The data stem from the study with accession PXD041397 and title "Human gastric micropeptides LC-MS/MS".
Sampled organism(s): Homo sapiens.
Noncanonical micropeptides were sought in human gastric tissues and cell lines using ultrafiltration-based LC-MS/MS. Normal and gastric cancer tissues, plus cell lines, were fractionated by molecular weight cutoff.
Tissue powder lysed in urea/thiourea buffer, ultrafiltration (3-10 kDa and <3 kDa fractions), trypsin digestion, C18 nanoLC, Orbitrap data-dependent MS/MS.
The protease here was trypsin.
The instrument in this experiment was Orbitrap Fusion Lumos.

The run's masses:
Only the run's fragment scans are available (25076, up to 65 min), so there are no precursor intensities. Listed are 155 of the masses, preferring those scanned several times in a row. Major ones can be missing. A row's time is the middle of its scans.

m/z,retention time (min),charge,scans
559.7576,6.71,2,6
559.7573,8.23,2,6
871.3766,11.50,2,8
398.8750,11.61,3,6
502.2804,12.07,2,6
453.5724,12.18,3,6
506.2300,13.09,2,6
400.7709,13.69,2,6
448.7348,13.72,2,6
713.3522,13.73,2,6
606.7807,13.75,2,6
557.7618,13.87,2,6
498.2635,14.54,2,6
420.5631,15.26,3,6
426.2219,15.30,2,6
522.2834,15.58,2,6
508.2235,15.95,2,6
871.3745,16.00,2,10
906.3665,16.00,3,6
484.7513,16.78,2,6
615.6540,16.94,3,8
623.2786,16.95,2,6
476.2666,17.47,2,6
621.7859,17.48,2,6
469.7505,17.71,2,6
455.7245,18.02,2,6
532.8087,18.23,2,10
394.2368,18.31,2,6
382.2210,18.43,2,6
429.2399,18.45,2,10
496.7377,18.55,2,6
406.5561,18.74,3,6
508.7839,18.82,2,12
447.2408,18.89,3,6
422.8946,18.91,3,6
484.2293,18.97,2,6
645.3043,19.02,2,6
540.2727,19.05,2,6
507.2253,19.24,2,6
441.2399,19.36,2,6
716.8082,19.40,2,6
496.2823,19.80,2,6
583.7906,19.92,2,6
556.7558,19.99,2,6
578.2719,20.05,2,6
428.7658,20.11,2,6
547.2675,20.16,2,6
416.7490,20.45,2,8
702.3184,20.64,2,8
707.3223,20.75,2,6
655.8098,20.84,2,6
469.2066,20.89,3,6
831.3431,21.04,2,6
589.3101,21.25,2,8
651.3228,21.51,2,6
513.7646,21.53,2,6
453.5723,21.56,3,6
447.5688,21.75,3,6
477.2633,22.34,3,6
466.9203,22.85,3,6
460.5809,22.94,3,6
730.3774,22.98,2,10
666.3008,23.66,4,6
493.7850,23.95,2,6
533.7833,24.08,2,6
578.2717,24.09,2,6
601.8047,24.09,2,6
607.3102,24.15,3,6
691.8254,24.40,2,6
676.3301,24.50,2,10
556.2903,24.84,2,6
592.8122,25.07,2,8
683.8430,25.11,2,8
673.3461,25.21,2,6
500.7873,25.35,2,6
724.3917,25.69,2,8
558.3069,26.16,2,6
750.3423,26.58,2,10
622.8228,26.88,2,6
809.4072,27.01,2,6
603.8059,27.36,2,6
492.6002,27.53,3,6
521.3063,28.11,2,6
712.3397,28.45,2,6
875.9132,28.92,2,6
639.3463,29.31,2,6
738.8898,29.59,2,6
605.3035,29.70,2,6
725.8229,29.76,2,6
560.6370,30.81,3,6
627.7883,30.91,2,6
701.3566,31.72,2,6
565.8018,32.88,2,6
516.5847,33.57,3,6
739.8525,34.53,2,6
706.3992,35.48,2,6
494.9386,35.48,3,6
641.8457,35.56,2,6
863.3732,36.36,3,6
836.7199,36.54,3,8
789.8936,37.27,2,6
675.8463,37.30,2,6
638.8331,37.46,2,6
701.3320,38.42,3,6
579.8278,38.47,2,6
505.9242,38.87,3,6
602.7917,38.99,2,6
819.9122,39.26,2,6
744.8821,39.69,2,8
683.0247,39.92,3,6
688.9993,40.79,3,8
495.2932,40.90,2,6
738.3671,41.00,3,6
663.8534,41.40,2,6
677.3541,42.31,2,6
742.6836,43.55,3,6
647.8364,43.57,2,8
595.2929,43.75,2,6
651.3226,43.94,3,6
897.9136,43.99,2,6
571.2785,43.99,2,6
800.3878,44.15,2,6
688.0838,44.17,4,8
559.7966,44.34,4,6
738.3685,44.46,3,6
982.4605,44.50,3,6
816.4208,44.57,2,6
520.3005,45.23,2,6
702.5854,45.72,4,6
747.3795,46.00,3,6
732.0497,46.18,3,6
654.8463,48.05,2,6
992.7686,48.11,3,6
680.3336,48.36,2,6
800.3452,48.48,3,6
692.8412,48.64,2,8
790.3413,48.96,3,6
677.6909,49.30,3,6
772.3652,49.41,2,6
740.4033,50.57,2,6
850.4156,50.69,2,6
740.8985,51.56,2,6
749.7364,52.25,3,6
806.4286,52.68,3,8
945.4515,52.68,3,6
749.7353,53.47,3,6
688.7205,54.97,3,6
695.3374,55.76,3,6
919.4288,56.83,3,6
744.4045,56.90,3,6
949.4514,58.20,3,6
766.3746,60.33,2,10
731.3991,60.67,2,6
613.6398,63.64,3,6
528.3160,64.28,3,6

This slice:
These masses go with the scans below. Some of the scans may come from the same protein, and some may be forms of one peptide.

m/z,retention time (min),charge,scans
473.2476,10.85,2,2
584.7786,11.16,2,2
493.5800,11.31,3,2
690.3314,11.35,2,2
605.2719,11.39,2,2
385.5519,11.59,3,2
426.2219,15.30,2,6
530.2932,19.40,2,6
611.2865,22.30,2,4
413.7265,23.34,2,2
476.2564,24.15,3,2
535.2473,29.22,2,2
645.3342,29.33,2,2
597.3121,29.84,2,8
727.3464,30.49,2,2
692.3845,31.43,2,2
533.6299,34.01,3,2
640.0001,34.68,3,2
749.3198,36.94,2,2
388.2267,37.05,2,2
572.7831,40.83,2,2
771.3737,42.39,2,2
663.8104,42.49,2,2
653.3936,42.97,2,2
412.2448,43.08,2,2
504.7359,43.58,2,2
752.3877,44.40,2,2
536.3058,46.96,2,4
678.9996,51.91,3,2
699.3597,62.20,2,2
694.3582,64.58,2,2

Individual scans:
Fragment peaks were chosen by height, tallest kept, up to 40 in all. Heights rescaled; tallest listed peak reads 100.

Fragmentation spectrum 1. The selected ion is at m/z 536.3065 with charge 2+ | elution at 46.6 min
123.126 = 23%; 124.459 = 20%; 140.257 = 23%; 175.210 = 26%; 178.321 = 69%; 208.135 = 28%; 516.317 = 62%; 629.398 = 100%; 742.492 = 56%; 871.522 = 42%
First choice: EAEILEVLR
Conf.: confident
From: Oxygen-dependent coproporphyrinogen-III oxidase, mitochondrial (CPOX, P36551)
Marked peaks: y4 at 516.317, y5 at 629.398, y6 at 742.492, y7 at 871.522

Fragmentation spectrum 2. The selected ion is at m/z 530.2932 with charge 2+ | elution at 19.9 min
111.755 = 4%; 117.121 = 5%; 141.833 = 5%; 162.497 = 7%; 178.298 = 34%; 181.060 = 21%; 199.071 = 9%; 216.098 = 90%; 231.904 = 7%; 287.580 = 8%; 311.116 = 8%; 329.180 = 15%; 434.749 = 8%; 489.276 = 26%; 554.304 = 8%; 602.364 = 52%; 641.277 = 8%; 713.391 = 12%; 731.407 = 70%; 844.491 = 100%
First choice: QSLIEDARK
Conf.: leaning
Competing matches: SQLIEDARK (doubtful)
The order of two neighbouring residues is in doubt.
From: Tyrosine 3-monooxygenase (TH, P07101), if the peptide is right
Marked peaks for the first candidate: b2-NH3 at 199.071, b2 at 216.098, b3 at 329.180, y4 at 489.276, y6-H2O at 713.391, y6 at 731.407, y7 at 844.491

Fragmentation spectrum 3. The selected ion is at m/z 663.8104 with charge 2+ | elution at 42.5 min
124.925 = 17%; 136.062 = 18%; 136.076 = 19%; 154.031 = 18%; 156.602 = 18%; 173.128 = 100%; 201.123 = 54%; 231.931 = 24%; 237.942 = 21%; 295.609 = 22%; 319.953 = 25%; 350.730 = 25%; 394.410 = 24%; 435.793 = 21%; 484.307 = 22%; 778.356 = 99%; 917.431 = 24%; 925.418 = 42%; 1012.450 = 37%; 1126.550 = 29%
First choice: SLNSFGGCLEGSR
Conf.: fairly confident
From: Keratin, type II cytoskeletal 78 (KRT78, Q8N1N4) (or a close relative), a common contaminant
Marked peaks: a2 at 173.128, b2 at 201.123, y8 at 778.356, y9 at 925.418, y10 at 1012.450

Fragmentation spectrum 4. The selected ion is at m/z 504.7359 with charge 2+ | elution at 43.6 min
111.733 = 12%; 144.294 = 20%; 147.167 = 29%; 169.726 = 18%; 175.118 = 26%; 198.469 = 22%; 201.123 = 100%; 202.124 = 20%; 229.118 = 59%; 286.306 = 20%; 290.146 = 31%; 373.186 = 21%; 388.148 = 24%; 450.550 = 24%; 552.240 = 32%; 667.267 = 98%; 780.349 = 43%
First choice: DLIDFDDR
Conf.: confident
From: Desmoplakin (DSP, P15924)
Marked peaks: y1 at 175.118, a2 at 201.123, a2+i at 202.124, b2 at 229.118, y2 at 290.146, y3-NH3 at 388.148, y4 at 552.240, y5 at 667.267, y6 at 780.349

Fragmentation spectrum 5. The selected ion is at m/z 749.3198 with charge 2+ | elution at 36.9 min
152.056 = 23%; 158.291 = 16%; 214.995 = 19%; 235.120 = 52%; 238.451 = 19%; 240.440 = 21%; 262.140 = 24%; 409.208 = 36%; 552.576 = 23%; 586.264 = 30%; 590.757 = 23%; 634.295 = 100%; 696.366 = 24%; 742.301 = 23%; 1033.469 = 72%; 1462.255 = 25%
First choice: DDPHACYSTVFDK
Conf.: fairly confident
From: Albumin (ALB, P02769, Bos taurus), a common contaminant
Marked peaks: internal PH at 235.120, y2 at 262.140, y3 at 409.208, y11^2 at 634.295, y6 at 696.366, y9 at 1033.469

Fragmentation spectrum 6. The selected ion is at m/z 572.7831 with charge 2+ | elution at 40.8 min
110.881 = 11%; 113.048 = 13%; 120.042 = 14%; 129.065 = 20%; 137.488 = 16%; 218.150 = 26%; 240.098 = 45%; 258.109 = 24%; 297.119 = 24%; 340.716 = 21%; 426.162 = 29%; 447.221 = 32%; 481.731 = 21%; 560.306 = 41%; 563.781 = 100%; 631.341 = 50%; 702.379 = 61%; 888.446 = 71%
First choice: QQGEAALNDAK
Conf.: confident
From: Keratin, type II cuticular Hb2 (KRT82, Q9NSB4) (or a close relative), a common contaminant
Marked peaks: y2 at 218.150, b2-NH3 at 240.098, internal GEA at 258.109, b3-NH3 at 297.119, b4-NH3 at 426.162, y4 at 447.221, y5 at 560.306, precursor-H2O^2 at 563.781, y6 at 631.341, y7 at 702.379, y9 at 888.446

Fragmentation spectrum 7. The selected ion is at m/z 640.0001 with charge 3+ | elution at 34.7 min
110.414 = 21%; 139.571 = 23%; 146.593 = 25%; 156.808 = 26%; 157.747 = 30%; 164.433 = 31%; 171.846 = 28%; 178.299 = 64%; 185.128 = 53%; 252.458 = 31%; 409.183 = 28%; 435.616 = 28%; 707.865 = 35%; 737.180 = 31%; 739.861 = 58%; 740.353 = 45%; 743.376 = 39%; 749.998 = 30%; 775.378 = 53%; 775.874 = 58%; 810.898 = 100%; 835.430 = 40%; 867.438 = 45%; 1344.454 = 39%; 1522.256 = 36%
First choice: LALAAGPALRPDM[Oxidation]SYAER
Conf.: tentative
From: Atrophin-1 (ATN1, P54259), if the peptide is right
Marked peaks: b2 at 185.128, y13-CH4SO^2 at 707.865, y13^2 at 739.861, y14-CH4SO^2 at 743.376, y14^2 at 775.378, y14^2+i at 775.874, y15^2 at 810.898, y16^2 at 867.438

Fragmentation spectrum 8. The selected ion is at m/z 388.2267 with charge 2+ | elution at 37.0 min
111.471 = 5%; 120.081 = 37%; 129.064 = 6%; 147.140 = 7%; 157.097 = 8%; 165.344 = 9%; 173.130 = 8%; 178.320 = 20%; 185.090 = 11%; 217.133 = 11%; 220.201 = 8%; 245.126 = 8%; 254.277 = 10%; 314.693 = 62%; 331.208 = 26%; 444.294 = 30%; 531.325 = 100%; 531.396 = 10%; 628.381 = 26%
First choice: FPTVRGV
Conf.: fairly confident
From: Bifunctional glutamate/proline--tRNA ligase (EPRS1, P07814)
Marked peaks: immonium F at 120.081, y2-H2O at 157.097, a2 at 217.133, b2 at 245.126, y6^2 at 314.693, y3 at 331.208, y5 at 531.325, y6 at 628.381

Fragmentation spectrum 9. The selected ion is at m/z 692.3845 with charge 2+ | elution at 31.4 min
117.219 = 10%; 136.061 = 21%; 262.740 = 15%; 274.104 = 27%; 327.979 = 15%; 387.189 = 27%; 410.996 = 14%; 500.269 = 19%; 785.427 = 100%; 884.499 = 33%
First choice: EGVTLVAILCTHK
Conf.: fairly confident
From: Probable thioesterase PNKD (PNKD, Q8N490)
Marked peaks: b4 at 387.189, b5 at 500.269, y7 at 785.427, y8 at 884.499

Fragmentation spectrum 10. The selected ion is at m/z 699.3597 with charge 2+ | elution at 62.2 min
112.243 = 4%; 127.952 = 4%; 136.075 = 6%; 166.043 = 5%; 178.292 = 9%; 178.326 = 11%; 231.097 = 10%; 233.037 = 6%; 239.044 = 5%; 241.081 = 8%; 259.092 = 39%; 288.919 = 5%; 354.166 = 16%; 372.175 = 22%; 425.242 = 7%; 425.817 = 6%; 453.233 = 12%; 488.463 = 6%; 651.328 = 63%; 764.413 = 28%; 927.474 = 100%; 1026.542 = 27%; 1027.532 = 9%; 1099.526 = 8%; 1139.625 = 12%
First choice: EEIVYLPCIYR
Conf.: confident
From: Methanethiol oxidase (SELENBP1, Q13228)
Marked peaks: immonium Y at 136.075, a2 at 231.097, b2-H2O at 241.081, b2 at 259.092, b3-H2O at 354.166, b3 at 372.175, b4-H2O at 453.233, y5 at 651.328, y6 at 764.413, y7 at 927.474, y8 at 1026.542, y9 at 1139.625

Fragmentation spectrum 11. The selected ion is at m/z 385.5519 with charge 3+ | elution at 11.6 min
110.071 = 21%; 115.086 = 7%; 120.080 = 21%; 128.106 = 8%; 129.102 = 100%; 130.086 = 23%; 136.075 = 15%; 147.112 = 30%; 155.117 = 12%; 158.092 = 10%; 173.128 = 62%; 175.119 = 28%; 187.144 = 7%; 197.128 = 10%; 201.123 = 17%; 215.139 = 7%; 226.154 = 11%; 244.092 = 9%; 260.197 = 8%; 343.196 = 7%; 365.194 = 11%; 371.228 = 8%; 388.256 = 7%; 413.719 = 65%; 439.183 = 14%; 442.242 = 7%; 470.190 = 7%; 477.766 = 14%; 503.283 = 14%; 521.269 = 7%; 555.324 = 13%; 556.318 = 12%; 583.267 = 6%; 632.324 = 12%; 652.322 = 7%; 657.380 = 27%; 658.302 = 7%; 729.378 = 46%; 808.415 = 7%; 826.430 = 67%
First choice: TVKPPEDQLK
Conf.: confident
From: Probable helicase with zinc finger domain (HELZ, P42694)
Marked peaks: y1-H2O at 129.102, y1-NH3 at 130.086, y1 at 147.112, a2 at 173.128, b2 at 201.123, internal KP at 226.154, internal DQ at 244.092, y2 at 260.197, y6^2 at 365.194, y3-NH3 at 371.228, y3 at 388.256, y7^2 at 413.719, internal PPED at 439.183, internal PEDQ at 470.190, y8^2 at 477.766, y4 at 503.283, y5 at 632.324, y6 at 729.378, y7-H2O at 808.415, y7 at 826.430

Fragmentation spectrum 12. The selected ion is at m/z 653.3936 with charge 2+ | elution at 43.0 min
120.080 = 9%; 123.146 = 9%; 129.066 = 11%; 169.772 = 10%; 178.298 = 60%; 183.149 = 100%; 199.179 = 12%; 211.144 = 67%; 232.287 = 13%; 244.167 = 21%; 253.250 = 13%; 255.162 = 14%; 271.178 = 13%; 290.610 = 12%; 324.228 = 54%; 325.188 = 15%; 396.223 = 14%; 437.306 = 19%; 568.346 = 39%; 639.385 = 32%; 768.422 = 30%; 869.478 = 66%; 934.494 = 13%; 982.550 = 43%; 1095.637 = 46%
First choice: PILLTEAPLNPK
Conf.: confident
From: POTE ankyrin domain family member E (POTEE, Q6S8J3) (or a close relative)
Marked peaks: a2 at 183.149, b2 at 211.144, y2 at 244.167, b3 at 324.228, internal PLN at 325.188, internal APLN at 396.223, b4 at 437.306, y5 at 568.346, y6 at 639.385, y7 at 768.422, y8 at 869.478, y9 at 982.550, y10 at 1095.637

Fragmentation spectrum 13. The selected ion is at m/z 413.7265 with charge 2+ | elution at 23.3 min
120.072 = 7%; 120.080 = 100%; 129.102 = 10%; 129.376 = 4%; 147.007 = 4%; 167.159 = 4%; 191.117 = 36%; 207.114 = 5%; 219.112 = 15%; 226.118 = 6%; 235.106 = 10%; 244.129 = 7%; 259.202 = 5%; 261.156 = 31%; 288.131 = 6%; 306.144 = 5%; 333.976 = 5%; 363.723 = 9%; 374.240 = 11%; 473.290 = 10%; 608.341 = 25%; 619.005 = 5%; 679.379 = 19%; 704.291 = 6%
First choice: FASFINK
Conf.: confident
From: Keratin, type II cuticular Hb2 (KRT82, Q9NSB4) (or a close relative), a common contaminant
Marked peaks: immonium F at 120.080, y1-H2O at 129.102, a2 at 191.117, internal SF-CO at 207.114, b2 at 219.112, internal SF at 235.106, y2-NH3 at 244.129, y2 at 261.156, b3-H2O at 288.131, b3 at 306.144, y3 at 374.240, y5 at 608.341, y6 at 679.379

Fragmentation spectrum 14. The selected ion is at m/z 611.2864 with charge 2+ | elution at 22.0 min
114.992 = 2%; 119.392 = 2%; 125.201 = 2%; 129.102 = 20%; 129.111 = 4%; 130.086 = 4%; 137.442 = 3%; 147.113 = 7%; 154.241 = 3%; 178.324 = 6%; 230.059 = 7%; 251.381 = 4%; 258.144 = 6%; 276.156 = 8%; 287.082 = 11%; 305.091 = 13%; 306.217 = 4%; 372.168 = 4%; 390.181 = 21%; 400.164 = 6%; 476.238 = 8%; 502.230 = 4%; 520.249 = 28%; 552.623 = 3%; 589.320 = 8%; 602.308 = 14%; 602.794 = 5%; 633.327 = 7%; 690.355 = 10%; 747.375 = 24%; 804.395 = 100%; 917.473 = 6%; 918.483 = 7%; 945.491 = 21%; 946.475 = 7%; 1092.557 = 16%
First choice: GSCGIGGGIGGGSSR
Conf.: fairly confident
From: Keratin, type I cytoskeletal 14 (KRT14, P02533) (or a close relative), a common contaminant
Marked peaks: b3-H2O at 230.059, b4-H2O at 287.082, b4 at 305.091, b5-H2O at 400.164, y6-H2O at 502.230, y6 at 520.249, y7 at 633.327, y8 at 690.355, y9 at 747.375, y10 at 804.395, y11 at 917.473

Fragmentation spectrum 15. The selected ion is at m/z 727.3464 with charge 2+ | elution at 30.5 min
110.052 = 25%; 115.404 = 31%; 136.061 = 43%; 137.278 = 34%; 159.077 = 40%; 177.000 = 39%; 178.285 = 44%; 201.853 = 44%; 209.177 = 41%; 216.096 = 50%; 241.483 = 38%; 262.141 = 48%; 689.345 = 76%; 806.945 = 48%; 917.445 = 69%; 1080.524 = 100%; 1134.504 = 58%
First choice: TGSQYDIQDAIDK
Conf.: fairly confident
From: Desmoplakin (DSP, P15924)
Marked peaks: b2 at 159.077, internal SQ at 216.096, y2 at 262.141, y6 at 689.345, y8 at 917.445, y9 at 1080.524

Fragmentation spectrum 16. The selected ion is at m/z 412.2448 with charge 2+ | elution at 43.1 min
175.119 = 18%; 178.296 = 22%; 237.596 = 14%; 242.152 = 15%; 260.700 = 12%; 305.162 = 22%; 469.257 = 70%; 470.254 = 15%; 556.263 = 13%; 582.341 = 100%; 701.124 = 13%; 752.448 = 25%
First choice: AGILFFR
Conf.: confident
From: EF-hand calcium-binding domain-containing protein 5 (EFCAB5, A4FU69)
Marked peaks: y1 at 175.119, b3 at 242.152, y2-NH3 at 305.162, y3 at 469.257, y4 at 582.341, y6 at 752.448

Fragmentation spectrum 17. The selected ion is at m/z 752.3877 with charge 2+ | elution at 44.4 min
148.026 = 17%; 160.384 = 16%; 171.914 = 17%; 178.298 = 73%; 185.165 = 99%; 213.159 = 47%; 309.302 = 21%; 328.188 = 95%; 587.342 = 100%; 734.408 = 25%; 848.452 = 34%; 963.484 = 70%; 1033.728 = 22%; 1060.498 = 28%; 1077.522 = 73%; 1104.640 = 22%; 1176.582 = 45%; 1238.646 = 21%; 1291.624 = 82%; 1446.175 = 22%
First choice: VLDVNDNFPTLEK
Conf.: confident
From: Desmoglein-4 (DSG4, Q86SJ6)
Marked peaks: a2 at 185.165, b2 at 213.159, b3 at 328.188, y5 at 587.342, y6 at 734.408, y7 at 848.452, y8 at 963.484, y9-NH3 at 1060.498, y9 at 1077.522, y10 at 1176.582, y11 at 1291.624

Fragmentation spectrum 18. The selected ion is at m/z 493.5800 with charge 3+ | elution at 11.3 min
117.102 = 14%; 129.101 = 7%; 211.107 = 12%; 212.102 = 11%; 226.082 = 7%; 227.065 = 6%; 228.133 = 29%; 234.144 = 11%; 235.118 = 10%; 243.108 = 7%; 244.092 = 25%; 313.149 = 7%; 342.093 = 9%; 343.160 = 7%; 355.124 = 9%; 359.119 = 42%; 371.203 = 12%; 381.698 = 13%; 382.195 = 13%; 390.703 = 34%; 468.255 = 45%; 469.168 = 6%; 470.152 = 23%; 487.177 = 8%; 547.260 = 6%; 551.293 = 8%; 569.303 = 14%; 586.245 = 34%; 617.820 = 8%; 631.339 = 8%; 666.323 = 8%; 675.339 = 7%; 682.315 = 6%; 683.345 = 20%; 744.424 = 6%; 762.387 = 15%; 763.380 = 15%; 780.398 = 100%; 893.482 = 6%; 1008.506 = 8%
First choice: VQDQDLPNTPHSK
Conf.: confident
From: Desmocollin-1 (DSC1, Q08554), a common contaminant
Marked peaks: y1-H2O at 129.101, b2-NH3 at 211.107, internal PN at 212.102, b2 at 228.133, y2 at 234.144, internal PH at 235.118, internal QD at 244.092, internal PNT at 313.149, b3 at 343.160, internal DQD at 359.119, y3 at 371.203, y7-H2O^2 at 381.698, y7^2 at 390.703, y4 at 468.255, internal QDQD at 487.177, internal PNTPH at 547.260, y5-H2O at 551.293, y5 at 569.303, b5 at 586.245, y6-NH3 at 666.323, y6 at 683.345, y7-H2O at 762.387, y7 at 780.398, y8 at 893.482, y9 at 1008.506

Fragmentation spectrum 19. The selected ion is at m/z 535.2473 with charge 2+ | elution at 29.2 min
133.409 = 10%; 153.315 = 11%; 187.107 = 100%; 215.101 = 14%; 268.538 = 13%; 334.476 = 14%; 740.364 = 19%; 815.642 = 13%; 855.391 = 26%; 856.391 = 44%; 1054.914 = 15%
First choice: DVDTIFECK
Conf.: fairly confident
From: Zinc finger protein 800 (ZNF800, Q2TB10)
Marked peaks: a2 at 187.107, b2 at 215.101, y6 at 740.364, y7 at 855.391

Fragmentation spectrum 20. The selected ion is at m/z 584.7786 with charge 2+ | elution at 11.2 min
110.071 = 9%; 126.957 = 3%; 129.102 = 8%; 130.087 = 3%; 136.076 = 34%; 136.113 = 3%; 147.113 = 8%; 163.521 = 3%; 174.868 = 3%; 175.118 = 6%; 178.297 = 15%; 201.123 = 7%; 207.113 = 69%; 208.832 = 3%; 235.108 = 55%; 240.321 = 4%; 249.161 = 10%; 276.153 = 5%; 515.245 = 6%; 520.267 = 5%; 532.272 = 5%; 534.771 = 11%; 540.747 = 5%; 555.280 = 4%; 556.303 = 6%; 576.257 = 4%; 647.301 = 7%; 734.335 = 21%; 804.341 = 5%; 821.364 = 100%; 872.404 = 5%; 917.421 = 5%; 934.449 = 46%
First choice: AYISSDQQEK
Conf.: confident
From: Intraflagellar transport protein 81 homolog (IFT81, Q8WYA0)
Marked peaks: y1-H2O at 129.102, y1-NH3 at 130.087, immonium Y at 136.076, y1 at 147.113, internal IS at 201.123, a2 at 207.113, b2 at 235.108, y2 at 276.153, y4-NH3 at 515.245, y4 at 532.272, y9-NH3^2 at 540.747, y5 at 647.301, y6 at 734.335, y7-NH3 at 804.341, y7 at 821.364, y8-NH3 at 917.421, y8 at 934.449

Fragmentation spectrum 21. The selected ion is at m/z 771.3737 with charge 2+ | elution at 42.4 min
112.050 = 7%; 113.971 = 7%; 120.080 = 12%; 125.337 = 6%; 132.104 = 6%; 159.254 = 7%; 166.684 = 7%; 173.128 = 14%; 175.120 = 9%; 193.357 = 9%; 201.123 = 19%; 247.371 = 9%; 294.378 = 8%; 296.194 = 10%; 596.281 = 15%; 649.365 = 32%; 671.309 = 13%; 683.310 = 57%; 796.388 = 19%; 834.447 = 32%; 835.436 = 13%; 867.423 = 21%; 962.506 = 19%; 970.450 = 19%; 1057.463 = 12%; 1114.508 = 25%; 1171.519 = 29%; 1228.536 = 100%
First choice: ISIGGGSCAISGGYGSR
Conf.: confident
From: Keratin, type II cytoskeletal 6A (KRT6A, P02538) (or a close relative), a common contaminant
Marked peaks: a2 at 173.128, y1 at 175.120, b2 at 201.123, b3-H2O at 296.194, y6 at 596.281, y15^2 at 671.309, y7 at 683.310, y8 at 796.388, y9 at 867.423, y10 at 970.450, y11 at 1057.463, y12 at 1114.508, y13 at 1171.519, y14 at 1228.536

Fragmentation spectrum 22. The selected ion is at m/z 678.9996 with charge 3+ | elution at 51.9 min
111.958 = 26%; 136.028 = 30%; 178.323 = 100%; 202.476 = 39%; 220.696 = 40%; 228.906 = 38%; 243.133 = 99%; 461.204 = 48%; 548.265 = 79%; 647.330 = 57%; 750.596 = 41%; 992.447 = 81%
First choice: LEVPSEFLQDETVADTNK
Conf.: tentative
From: Intraflagellar transport protein 81 homolog (IFT81, Q8WYA0), if the peptide is right
Marked peaks: b2 at 243.133, internal PSEF at 461.204, y5 at 548.265, y6 at 647.330, y9 at 992.447

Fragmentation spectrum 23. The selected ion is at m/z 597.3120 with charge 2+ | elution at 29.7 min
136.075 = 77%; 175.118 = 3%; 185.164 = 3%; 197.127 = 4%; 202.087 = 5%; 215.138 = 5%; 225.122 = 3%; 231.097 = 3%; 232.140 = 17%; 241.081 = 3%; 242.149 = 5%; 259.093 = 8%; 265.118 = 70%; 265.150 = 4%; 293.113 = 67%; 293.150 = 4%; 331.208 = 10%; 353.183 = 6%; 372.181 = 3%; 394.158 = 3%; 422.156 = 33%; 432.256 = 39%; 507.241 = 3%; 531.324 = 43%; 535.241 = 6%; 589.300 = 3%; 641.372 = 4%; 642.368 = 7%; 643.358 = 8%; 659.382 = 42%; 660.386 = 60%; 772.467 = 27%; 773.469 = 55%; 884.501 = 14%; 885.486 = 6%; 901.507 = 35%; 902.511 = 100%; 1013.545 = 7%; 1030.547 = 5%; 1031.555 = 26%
First choice: YEELQVTVGR
Conf.: confident
From: Keratin, type II cytoskeletal 2 epidermal (KRT2, P35908) (or a close relative), a common contaminant
Marked peaks: immonium Y at 136.075, y1 at 175.118, internal EE-CO at 231.097, y2 at 232.140, internal EE-H2O at 241.081, internal LQ at 242.149, internal EE at 259.093, a2 at 265.118, b2 at 293.113, y3 at 331.208, a3 at 394.158, b3 at 422.156, y4 at 432.256, a4 at 507.241, y5 at 531.324, b4 at 535.241, y6-H2O at 641.372, y6 at 659.382, y7 at 772.467, y8 at 901.507, y9 at 1030.547

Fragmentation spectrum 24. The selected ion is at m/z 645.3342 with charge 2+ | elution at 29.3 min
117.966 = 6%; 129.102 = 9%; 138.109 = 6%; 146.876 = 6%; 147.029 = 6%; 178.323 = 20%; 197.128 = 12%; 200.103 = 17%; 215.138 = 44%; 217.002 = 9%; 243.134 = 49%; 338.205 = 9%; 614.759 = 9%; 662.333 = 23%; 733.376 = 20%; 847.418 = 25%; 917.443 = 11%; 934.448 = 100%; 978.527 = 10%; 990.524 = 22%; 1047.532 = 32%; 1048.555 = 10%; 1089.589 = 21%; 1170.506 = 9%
First choice: ELISNASDALEK
Conf.: fairly confident
From: Heat shock protein 75 kDa, mitochondrial (TRAP1, Q12931)
Marked peaks: y1-H2O at 129.102, a2 at 215.138, b2 at 243.134, b3-H2O at 338.205, y6 at 662.333, y7 at 733.376, y8 at 847.418, y9 at 934.448, y10 at 1047.532

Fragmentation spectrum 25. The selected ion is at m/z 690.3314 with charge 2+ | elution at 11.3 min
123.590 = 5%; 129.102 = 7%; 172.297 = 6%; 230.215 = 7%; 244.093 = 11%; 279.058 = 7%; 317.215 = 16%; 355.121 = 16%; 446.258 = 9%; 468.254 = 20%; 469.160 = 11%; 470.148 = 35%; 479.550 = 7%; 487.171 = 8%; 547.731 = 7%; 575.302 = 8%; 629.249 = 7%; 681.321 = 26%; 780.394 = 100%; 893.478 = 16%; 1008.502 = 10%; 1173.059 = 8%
Against scan 18, the neutral mass is about 99.07 Da lighter. The peaks in common include that scan's y4, y7, y8 and y9. Moved by the same mass: scan 18's b3 to 244.093 (b2 here), b5 to 487.171 (b4 here).
First choice: QDQDLPNTPHSK
Conf.: fairly confident
From: Desmocollin-1 (DSC1, Q08554), a common contaminant
Marked peaks: y1-H2O at 129.102, b2 at 244.093, b3-NH3 at 355.121, y4 at 468.254, b4-H2O at 469.160, b4-NH3 at 470.148, b4 at 487.171, precursor-H2O^2 at 681.321, y7 at 780.394, y8 at 893.478, y9 at 1008.502

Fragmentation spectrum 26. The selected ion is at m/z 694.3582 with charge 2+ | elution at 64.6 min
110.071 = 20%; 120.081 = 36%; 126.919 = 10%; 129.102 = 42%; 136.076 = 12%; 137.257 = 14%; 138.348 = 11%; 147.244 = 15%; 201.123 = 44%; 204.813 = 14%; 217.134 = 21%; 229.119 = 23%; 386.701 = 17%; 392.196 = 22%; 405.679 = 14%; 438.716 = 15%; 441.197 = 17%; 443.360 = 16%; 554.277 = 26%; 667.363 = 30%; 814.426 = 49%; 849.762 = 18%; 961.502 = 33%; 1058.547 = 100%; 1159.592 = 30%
First choice: EVTPFFIIYCR
Conf.: confident
From: Desmoglein-1 (DSG1, Q02413), a common contaminant
Marked peaks: immonium F at 120.081, immonium Y at 136.076, a2 at 201.123, b2 at 229.119, internal PFF at 392.196, y3 at 441.197, y4 at 554.277, y5 at 667.363, y6 at 814.426, y7 at 961.502, y8 at 1058.547, y9 at 1159.592

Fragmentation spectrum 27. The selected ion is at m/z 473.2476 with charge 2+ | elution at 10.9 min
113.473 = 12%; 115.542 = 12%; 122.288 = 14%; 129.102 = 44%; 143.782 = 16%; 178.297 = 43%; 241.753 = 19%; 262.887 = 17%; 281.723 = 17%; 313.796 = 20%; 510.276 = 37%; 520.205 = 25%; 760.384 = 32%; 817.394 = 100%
First choice: KGYSPTHR
Conf.: fairly confident
From: Filaggrin (FLG, P20930), a common contaminant
Marked peaks: y4 at 510.276, y6 at 760.384, y7 at 817.394

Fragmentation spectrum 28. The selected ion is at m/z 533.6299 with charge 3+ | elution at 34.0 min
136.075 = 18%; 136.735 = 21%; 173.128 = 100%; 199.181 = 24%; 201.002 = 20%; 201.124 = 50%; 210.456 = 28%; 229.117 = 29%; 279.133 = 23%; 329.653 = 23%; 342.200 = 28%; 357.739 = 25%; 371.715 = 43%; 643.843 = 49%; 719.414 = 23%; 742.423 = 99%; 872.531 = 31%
First choice: TVLLDVTDPENVKR
Conf.: tentative
From: Dehydrogenase/reductase SDR family member 9 (DHRS9, Q9BPW9), if the peptide is right
Marked peaks: a2 at 173.128, b2 at 201.124, internal LD at 229.117, internal LLD at 342.200, y6^2 at 371.715, b7 at 742.423

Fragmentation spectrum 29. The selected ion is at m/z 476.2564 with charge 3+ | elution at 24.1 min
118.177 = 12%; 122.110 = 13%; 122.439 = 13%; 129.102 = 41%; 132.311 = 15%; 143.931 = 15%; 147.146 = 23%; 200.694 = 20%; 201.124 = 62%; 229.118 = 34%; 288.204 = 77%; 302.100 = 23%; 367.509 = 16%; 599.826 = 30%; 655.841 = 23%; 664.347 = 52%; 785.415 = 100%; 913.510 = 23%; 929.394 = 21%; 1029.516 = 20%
First choice: VEGDLKGPEVDIR
Conf.: fairly confident
From: Neuroblast differentiation-associated protein AHNAK (AHNAK, Q09666)
Marked peaks: a2 at 201.124, b2 at 229.118, y2 at 288.204, internal EGD at 302.100, y11^2 at 599.826, y12^2 at 664.347, y7 at 785.415, y8 at 913.510

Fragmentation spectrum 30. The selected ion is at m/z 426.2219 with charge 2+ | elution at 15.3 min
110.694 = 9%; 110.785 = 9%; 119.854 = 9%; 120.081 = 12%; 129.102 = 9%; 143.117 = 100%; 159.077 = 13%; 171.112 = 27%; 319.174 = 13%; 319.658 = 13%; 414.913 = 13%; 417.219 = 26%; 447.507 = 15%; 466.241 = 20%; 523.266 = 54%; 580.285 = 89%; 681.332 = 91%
First choice: GLTGGFGSR
Conf.: confident
Marked peaks: immonium F at 120.081, a2 at 143.117, internal TG at 159.077, b2 at 171.112, y3 at 319.174, precursor-H2O^2 at 417.219, y4 at 466.241, y5 at 523.266, y6 at 580.285, y7 at 681.332

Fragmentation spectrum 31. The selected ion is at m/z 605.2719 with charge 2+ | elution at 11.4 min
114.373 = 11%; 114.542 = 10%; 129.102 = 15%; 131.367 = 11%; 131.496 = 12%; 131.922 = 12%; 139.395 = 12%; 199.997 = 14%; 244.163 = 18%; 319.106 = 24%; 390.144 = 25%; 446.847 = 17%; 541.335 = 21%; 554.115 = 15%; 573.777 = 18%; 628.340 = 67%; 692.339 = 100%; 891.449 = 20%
First choice: SCQAQPTTM[Oxidation]AR
Conf.: fairly confident
From: Kappa-casein (CSN3, P02668, Bos taurus), a common contaminant
Marked peaks: b3 at 319.106, b4 at 390.144, y6-CH4SO at 628.340, y6 at 692.339, y8 at 891.449

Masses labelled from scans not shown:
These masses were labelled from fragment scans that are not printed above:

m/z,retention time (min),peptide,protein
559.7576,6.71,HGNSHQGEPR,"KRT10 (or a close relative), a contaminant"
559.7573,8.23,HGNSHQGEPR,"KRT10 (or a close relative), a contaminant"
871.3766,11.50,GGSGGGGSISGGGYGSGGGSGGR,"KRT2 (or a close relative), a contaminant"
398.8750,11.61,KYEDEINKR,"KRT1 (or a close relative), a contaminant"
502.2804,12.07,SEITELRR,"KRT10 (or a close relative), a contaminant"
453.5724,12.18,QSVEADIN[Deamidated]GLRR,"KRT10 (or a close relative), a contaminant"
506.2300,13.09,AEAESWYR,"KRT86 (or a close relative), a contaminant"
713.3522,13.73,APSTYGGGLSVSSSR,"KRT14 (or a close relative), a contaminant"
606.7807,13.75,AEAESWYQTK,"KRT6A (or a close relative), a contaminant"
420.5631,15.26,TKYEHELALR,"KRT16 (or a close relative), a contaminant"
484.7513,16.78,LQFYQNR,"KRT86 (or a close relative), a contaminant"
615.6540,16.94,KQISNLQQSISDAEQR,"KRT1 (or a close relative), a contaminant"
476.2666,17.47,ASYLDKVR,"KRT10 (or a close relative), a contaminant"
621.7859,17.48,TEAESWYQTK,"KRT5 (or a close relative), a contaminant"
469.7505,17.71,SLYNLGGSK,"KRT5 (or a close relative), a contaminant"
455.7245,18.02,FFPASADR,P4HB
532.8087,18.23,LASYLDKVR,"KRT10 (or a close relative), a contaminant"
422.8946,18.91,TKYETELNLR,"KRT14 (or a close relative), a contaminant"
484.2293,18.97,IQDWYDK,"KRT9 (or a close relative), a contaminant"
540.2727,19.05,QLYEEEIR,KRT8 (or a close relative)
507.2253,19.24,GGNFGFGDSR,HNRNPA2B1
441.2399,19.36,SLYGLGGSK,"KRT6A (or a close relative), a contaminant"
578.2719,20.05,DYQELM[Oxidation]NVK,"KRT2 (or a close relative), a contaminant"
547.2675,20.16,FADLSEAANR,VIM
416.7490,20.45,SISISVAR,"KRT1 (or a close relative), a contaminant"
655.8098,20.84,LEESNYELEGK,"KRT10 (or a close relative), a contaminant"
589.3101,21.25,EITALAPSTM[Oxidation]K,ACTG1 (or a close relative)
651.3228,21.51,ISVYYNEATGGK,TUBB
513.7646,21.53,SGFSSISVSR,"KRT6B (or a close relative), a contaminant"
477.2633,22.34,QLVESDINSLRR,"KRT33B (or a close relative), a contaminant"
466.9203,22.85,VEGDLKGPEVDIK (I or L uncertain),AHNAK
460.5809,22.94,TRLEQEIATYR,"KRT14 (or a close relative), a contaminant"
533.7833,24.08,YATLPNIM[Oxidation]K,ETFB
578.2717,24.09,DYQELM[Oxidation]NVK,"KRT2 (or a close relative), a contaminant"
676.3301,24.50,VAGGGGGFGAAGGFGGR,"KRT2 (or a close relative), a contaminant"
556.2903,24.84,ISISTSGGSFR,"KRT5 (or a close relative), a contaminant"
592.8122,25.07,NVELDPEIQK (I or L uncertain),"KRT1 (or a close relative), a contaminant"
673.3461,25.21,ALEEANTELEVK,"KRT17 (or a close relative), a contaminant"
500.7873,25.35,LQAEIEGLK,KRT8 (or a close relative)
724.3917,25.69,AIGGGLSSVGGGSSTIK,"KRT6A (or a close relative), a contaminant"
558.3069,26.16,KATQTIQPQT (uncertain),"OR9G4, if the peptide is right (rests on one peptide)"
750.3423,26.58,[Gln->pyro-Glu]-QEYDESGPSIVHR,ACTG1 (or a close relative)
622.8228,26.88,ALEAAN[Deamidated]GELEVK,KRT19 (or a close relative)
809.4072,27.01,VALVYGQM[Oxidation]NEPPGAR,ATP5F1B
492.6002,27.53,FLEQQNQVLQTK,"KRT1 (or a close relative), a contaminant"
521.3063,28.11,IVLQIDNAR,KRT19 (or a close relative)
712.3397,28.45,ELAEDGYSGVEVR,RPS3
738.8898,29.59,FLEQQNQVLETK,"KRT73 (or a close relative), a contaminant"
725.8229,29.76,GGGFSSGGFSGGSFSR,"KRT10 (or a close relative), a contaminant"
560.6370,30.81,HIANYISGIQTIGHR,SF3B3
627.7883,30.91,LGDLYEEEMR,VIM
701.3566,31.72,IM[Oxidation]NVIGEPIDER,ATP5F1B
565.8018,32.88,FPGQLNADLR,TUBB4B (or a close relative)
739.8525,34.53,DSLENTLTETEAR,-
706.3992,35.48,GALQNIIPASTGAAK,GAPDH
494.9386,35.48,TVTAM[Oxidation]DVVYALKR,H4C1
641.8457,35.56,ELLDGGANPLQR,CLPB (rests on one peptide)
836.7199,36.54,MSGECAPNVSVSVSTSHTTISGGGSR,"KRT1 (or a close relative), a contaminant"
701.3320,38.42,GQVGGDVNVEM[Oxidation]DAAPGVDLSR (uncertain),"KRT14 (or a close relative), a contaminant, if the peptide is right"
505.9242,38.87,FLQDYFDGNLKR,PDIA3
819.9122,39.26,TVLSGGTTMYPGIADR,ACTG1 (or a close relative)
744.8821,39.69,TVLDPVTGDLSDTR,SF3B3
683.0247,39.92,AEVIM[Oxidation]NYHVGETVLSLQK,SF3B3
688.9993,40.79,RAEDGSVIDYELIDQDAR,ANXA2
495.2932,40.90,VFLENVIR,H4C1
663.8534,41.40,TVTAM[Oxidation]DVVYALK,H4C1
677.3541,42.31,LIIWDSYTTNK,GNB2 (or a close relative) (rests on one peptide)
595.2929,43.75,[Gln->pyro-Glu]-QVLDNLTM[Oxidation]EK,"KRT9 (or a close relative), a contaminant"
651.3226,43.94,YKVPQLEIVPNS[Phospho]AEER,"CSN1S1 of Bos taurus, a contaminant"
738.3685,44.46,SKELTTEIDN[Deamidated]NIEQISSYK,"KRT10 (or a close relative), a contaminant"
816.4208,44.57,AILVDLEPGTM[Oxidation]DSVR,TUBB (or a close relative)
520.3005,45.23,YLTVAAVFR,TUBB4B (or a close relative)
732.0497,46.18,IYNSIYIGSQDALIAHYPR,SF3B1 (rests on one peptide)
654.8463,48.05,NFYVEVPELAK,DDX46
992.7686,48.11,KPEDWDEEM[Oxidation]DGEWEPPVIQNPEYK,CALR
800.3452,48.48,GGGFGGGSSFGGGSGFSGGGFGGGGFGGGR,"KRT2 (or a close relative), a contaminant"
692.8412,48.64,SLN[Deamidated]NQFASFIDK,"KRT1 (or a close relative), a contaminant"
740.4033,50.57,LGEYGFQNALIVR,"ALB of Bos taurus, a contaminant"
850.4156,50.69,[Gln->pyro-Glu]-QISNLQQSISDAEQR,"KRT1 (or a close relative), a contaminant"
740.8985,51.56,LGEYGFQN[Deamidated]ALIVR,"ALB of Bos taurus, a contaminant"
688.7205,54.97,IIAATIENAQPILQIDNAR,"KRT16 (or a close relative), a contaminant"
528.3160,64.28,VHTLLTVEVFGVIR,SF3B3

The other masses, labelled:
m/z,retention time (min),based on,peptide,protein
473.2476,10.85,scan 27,KGYSPTHR,"FLG, a contaminant"
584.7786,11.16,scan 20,AYISSDQQEK,IFT81
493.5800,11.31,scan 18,VQDQDLPNTPHSK,"DSC1, a contaminant"
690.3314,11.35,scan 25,QDQDLPNTPHSK,"DSC1, a contaminant"
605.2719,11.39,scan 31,SCQAQPTTM[Oxidation]AR,"CSN3 of Bos taurus, a contaminant"
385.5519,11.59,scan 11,TVKPPEDQLK,HELZ
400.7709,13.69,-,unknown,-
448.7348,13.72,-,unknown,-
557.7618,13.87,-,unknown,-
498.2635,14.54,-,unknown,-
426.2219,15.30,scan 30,GLTGGFGSR,-
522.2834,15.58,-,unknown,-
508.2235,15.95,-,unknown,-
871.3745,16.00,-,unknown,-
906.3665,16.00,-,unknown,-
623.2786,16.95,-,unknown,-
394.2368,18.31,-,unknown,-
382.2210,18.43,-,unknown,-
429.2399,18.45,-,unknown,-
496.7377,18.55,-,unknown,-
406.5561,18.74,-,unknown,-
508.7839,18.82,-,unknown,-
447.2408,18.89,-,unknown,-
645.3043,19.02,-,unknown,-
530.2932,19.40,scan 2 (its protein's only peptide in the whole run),QSLIEDARK (uncertain),"TH, if the peptide is right (rests on one peptide)"
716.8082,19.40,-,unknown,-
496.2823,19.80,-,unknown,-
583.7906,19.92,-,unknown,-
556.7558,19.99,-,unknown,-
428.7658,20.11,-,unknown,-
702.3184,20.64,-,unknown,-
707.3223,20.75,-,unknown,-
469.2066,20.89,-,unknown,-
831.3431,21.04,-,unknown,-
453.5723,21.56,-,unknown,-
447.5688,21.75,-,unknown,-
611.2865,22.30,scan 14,GSCGIGGGIGGGSSR,"KRT14 (or a close relative), a contaminant"
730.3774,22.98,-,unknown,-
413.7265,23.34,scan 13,FASFINK,"KRT82 (or a close relative), a contaminant"
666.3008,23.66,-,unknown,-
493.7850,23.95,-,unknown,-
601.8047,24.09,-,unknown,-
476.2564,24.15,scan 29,VEGDLKGPEVDIR,AHNAK
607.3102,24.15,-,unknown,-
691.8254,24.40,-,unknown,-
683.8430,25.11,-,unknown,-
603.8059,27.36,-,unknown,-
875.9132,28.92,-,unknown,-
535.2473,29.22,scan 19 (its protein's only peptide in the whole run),DVDTIFECK,ZNF800 (rests on one peptide)
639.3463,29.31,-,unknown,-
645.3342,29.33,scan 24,ELISNASDALEK,TRAP1
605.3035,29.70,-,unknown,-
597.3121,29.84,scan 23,YEELQVTVGR,"KRT2 (or a close relative), a contaminant"
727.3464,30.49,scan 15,TGSQYDIQDAIDK,DSP
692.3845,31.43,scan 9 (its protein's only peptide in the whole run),EGVTLVAILCTHK,PNKD (rests on one peptide)
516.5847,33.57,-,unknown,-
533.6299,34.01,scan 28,TVLLDVTDPENVKR (uncertain),"DHRS9, if the peptide is right"
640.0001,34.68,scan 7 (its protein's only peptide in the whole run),LALAAGPALRPDM[Oxidation]SYAER (uncertain),"ATN1, if the peptide is right (rests on one peptide)"
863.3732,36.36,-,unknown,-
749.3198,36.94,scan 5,DDPHACYSTVFDK,"ALB of Bos taurus, a contaminant"
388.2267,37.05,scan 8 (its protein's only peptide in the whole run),FPTVRGV,EPRS1 (rests on one peptide)
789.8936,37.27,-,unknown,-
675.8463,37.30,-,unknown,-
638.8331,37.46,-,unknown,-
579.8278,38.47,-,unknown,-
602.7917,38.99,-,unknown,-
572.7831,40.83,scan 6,QQGEAALNDAK,"KRT82 (or a close relative), a contaminant"
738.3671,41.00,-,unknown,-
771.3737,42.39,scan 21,ISIGGGSCAISGGYGSR,"KRT6A (or a close relative), a contaminant"
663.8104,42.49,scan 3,SLNSFGGCLEGSR,"KRT78 (or a close relative), a contaminant"
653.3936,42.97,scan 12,PILLTEAPLNPK,POTEE (or a close relative)
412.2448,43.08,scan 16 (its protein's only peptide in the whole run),AGILFFR,EFCAB5 (rests on one peptide)
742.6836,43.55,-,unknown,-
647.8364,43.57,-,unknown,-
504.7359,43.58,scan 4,DLIDFDDR,DSP
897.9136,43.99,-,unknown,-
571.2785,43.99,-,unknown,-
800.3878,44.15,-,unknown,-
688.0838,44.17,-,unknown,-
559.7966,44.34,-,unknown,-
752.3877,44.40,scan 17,VLDVNDNFPTLEK,DSG4
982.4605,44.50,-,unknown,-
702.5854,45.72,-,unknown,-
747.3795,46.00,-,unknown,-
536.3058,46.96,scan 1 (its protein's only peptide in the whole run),EAEILEVLR,CPOX (rests on one peptide)
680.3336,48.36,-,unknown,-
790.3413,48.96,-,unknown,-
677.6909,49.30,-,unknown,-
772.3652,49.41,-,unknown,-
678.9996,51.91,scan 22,LEVPSEFLQDETVADTNK (uncertain),"IFT81, if the peptide is right"
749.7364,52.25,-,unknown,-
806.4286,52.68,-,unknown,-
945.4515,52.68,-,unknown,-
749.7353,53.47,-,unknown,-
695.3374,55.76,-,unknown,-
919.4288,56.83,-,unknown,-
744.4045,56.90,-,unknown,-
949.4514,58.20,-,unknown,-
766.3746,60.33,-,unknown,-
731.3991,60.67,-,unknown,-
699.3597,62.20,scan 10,EEIVYLPCIYR,SELENBP1
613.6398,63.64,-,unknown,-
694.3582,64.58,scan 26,EVTPFFIIYCR,"DSG1, a contaminant"

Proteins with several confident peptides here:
- Scans 4 and 15: 2 peptides of Desmoplakin (DSP, P15924). These scans cover residues 2076-2083 and 2524-2536 of its 2871 residues.
- Scans 6 and 13: 2 peptides of Keratin, type II cuticular Hb2 (KRT82, Q9NSB4), a common contaminant. These scans cover residues 131-137 and 369-379 of its 513 residues.
- Scans 18 and 25: 2 peptides of Desmocollin-1 (DSC1, Q08554), a common contaminant. These scans cover residues 377-389 of its 894 residues.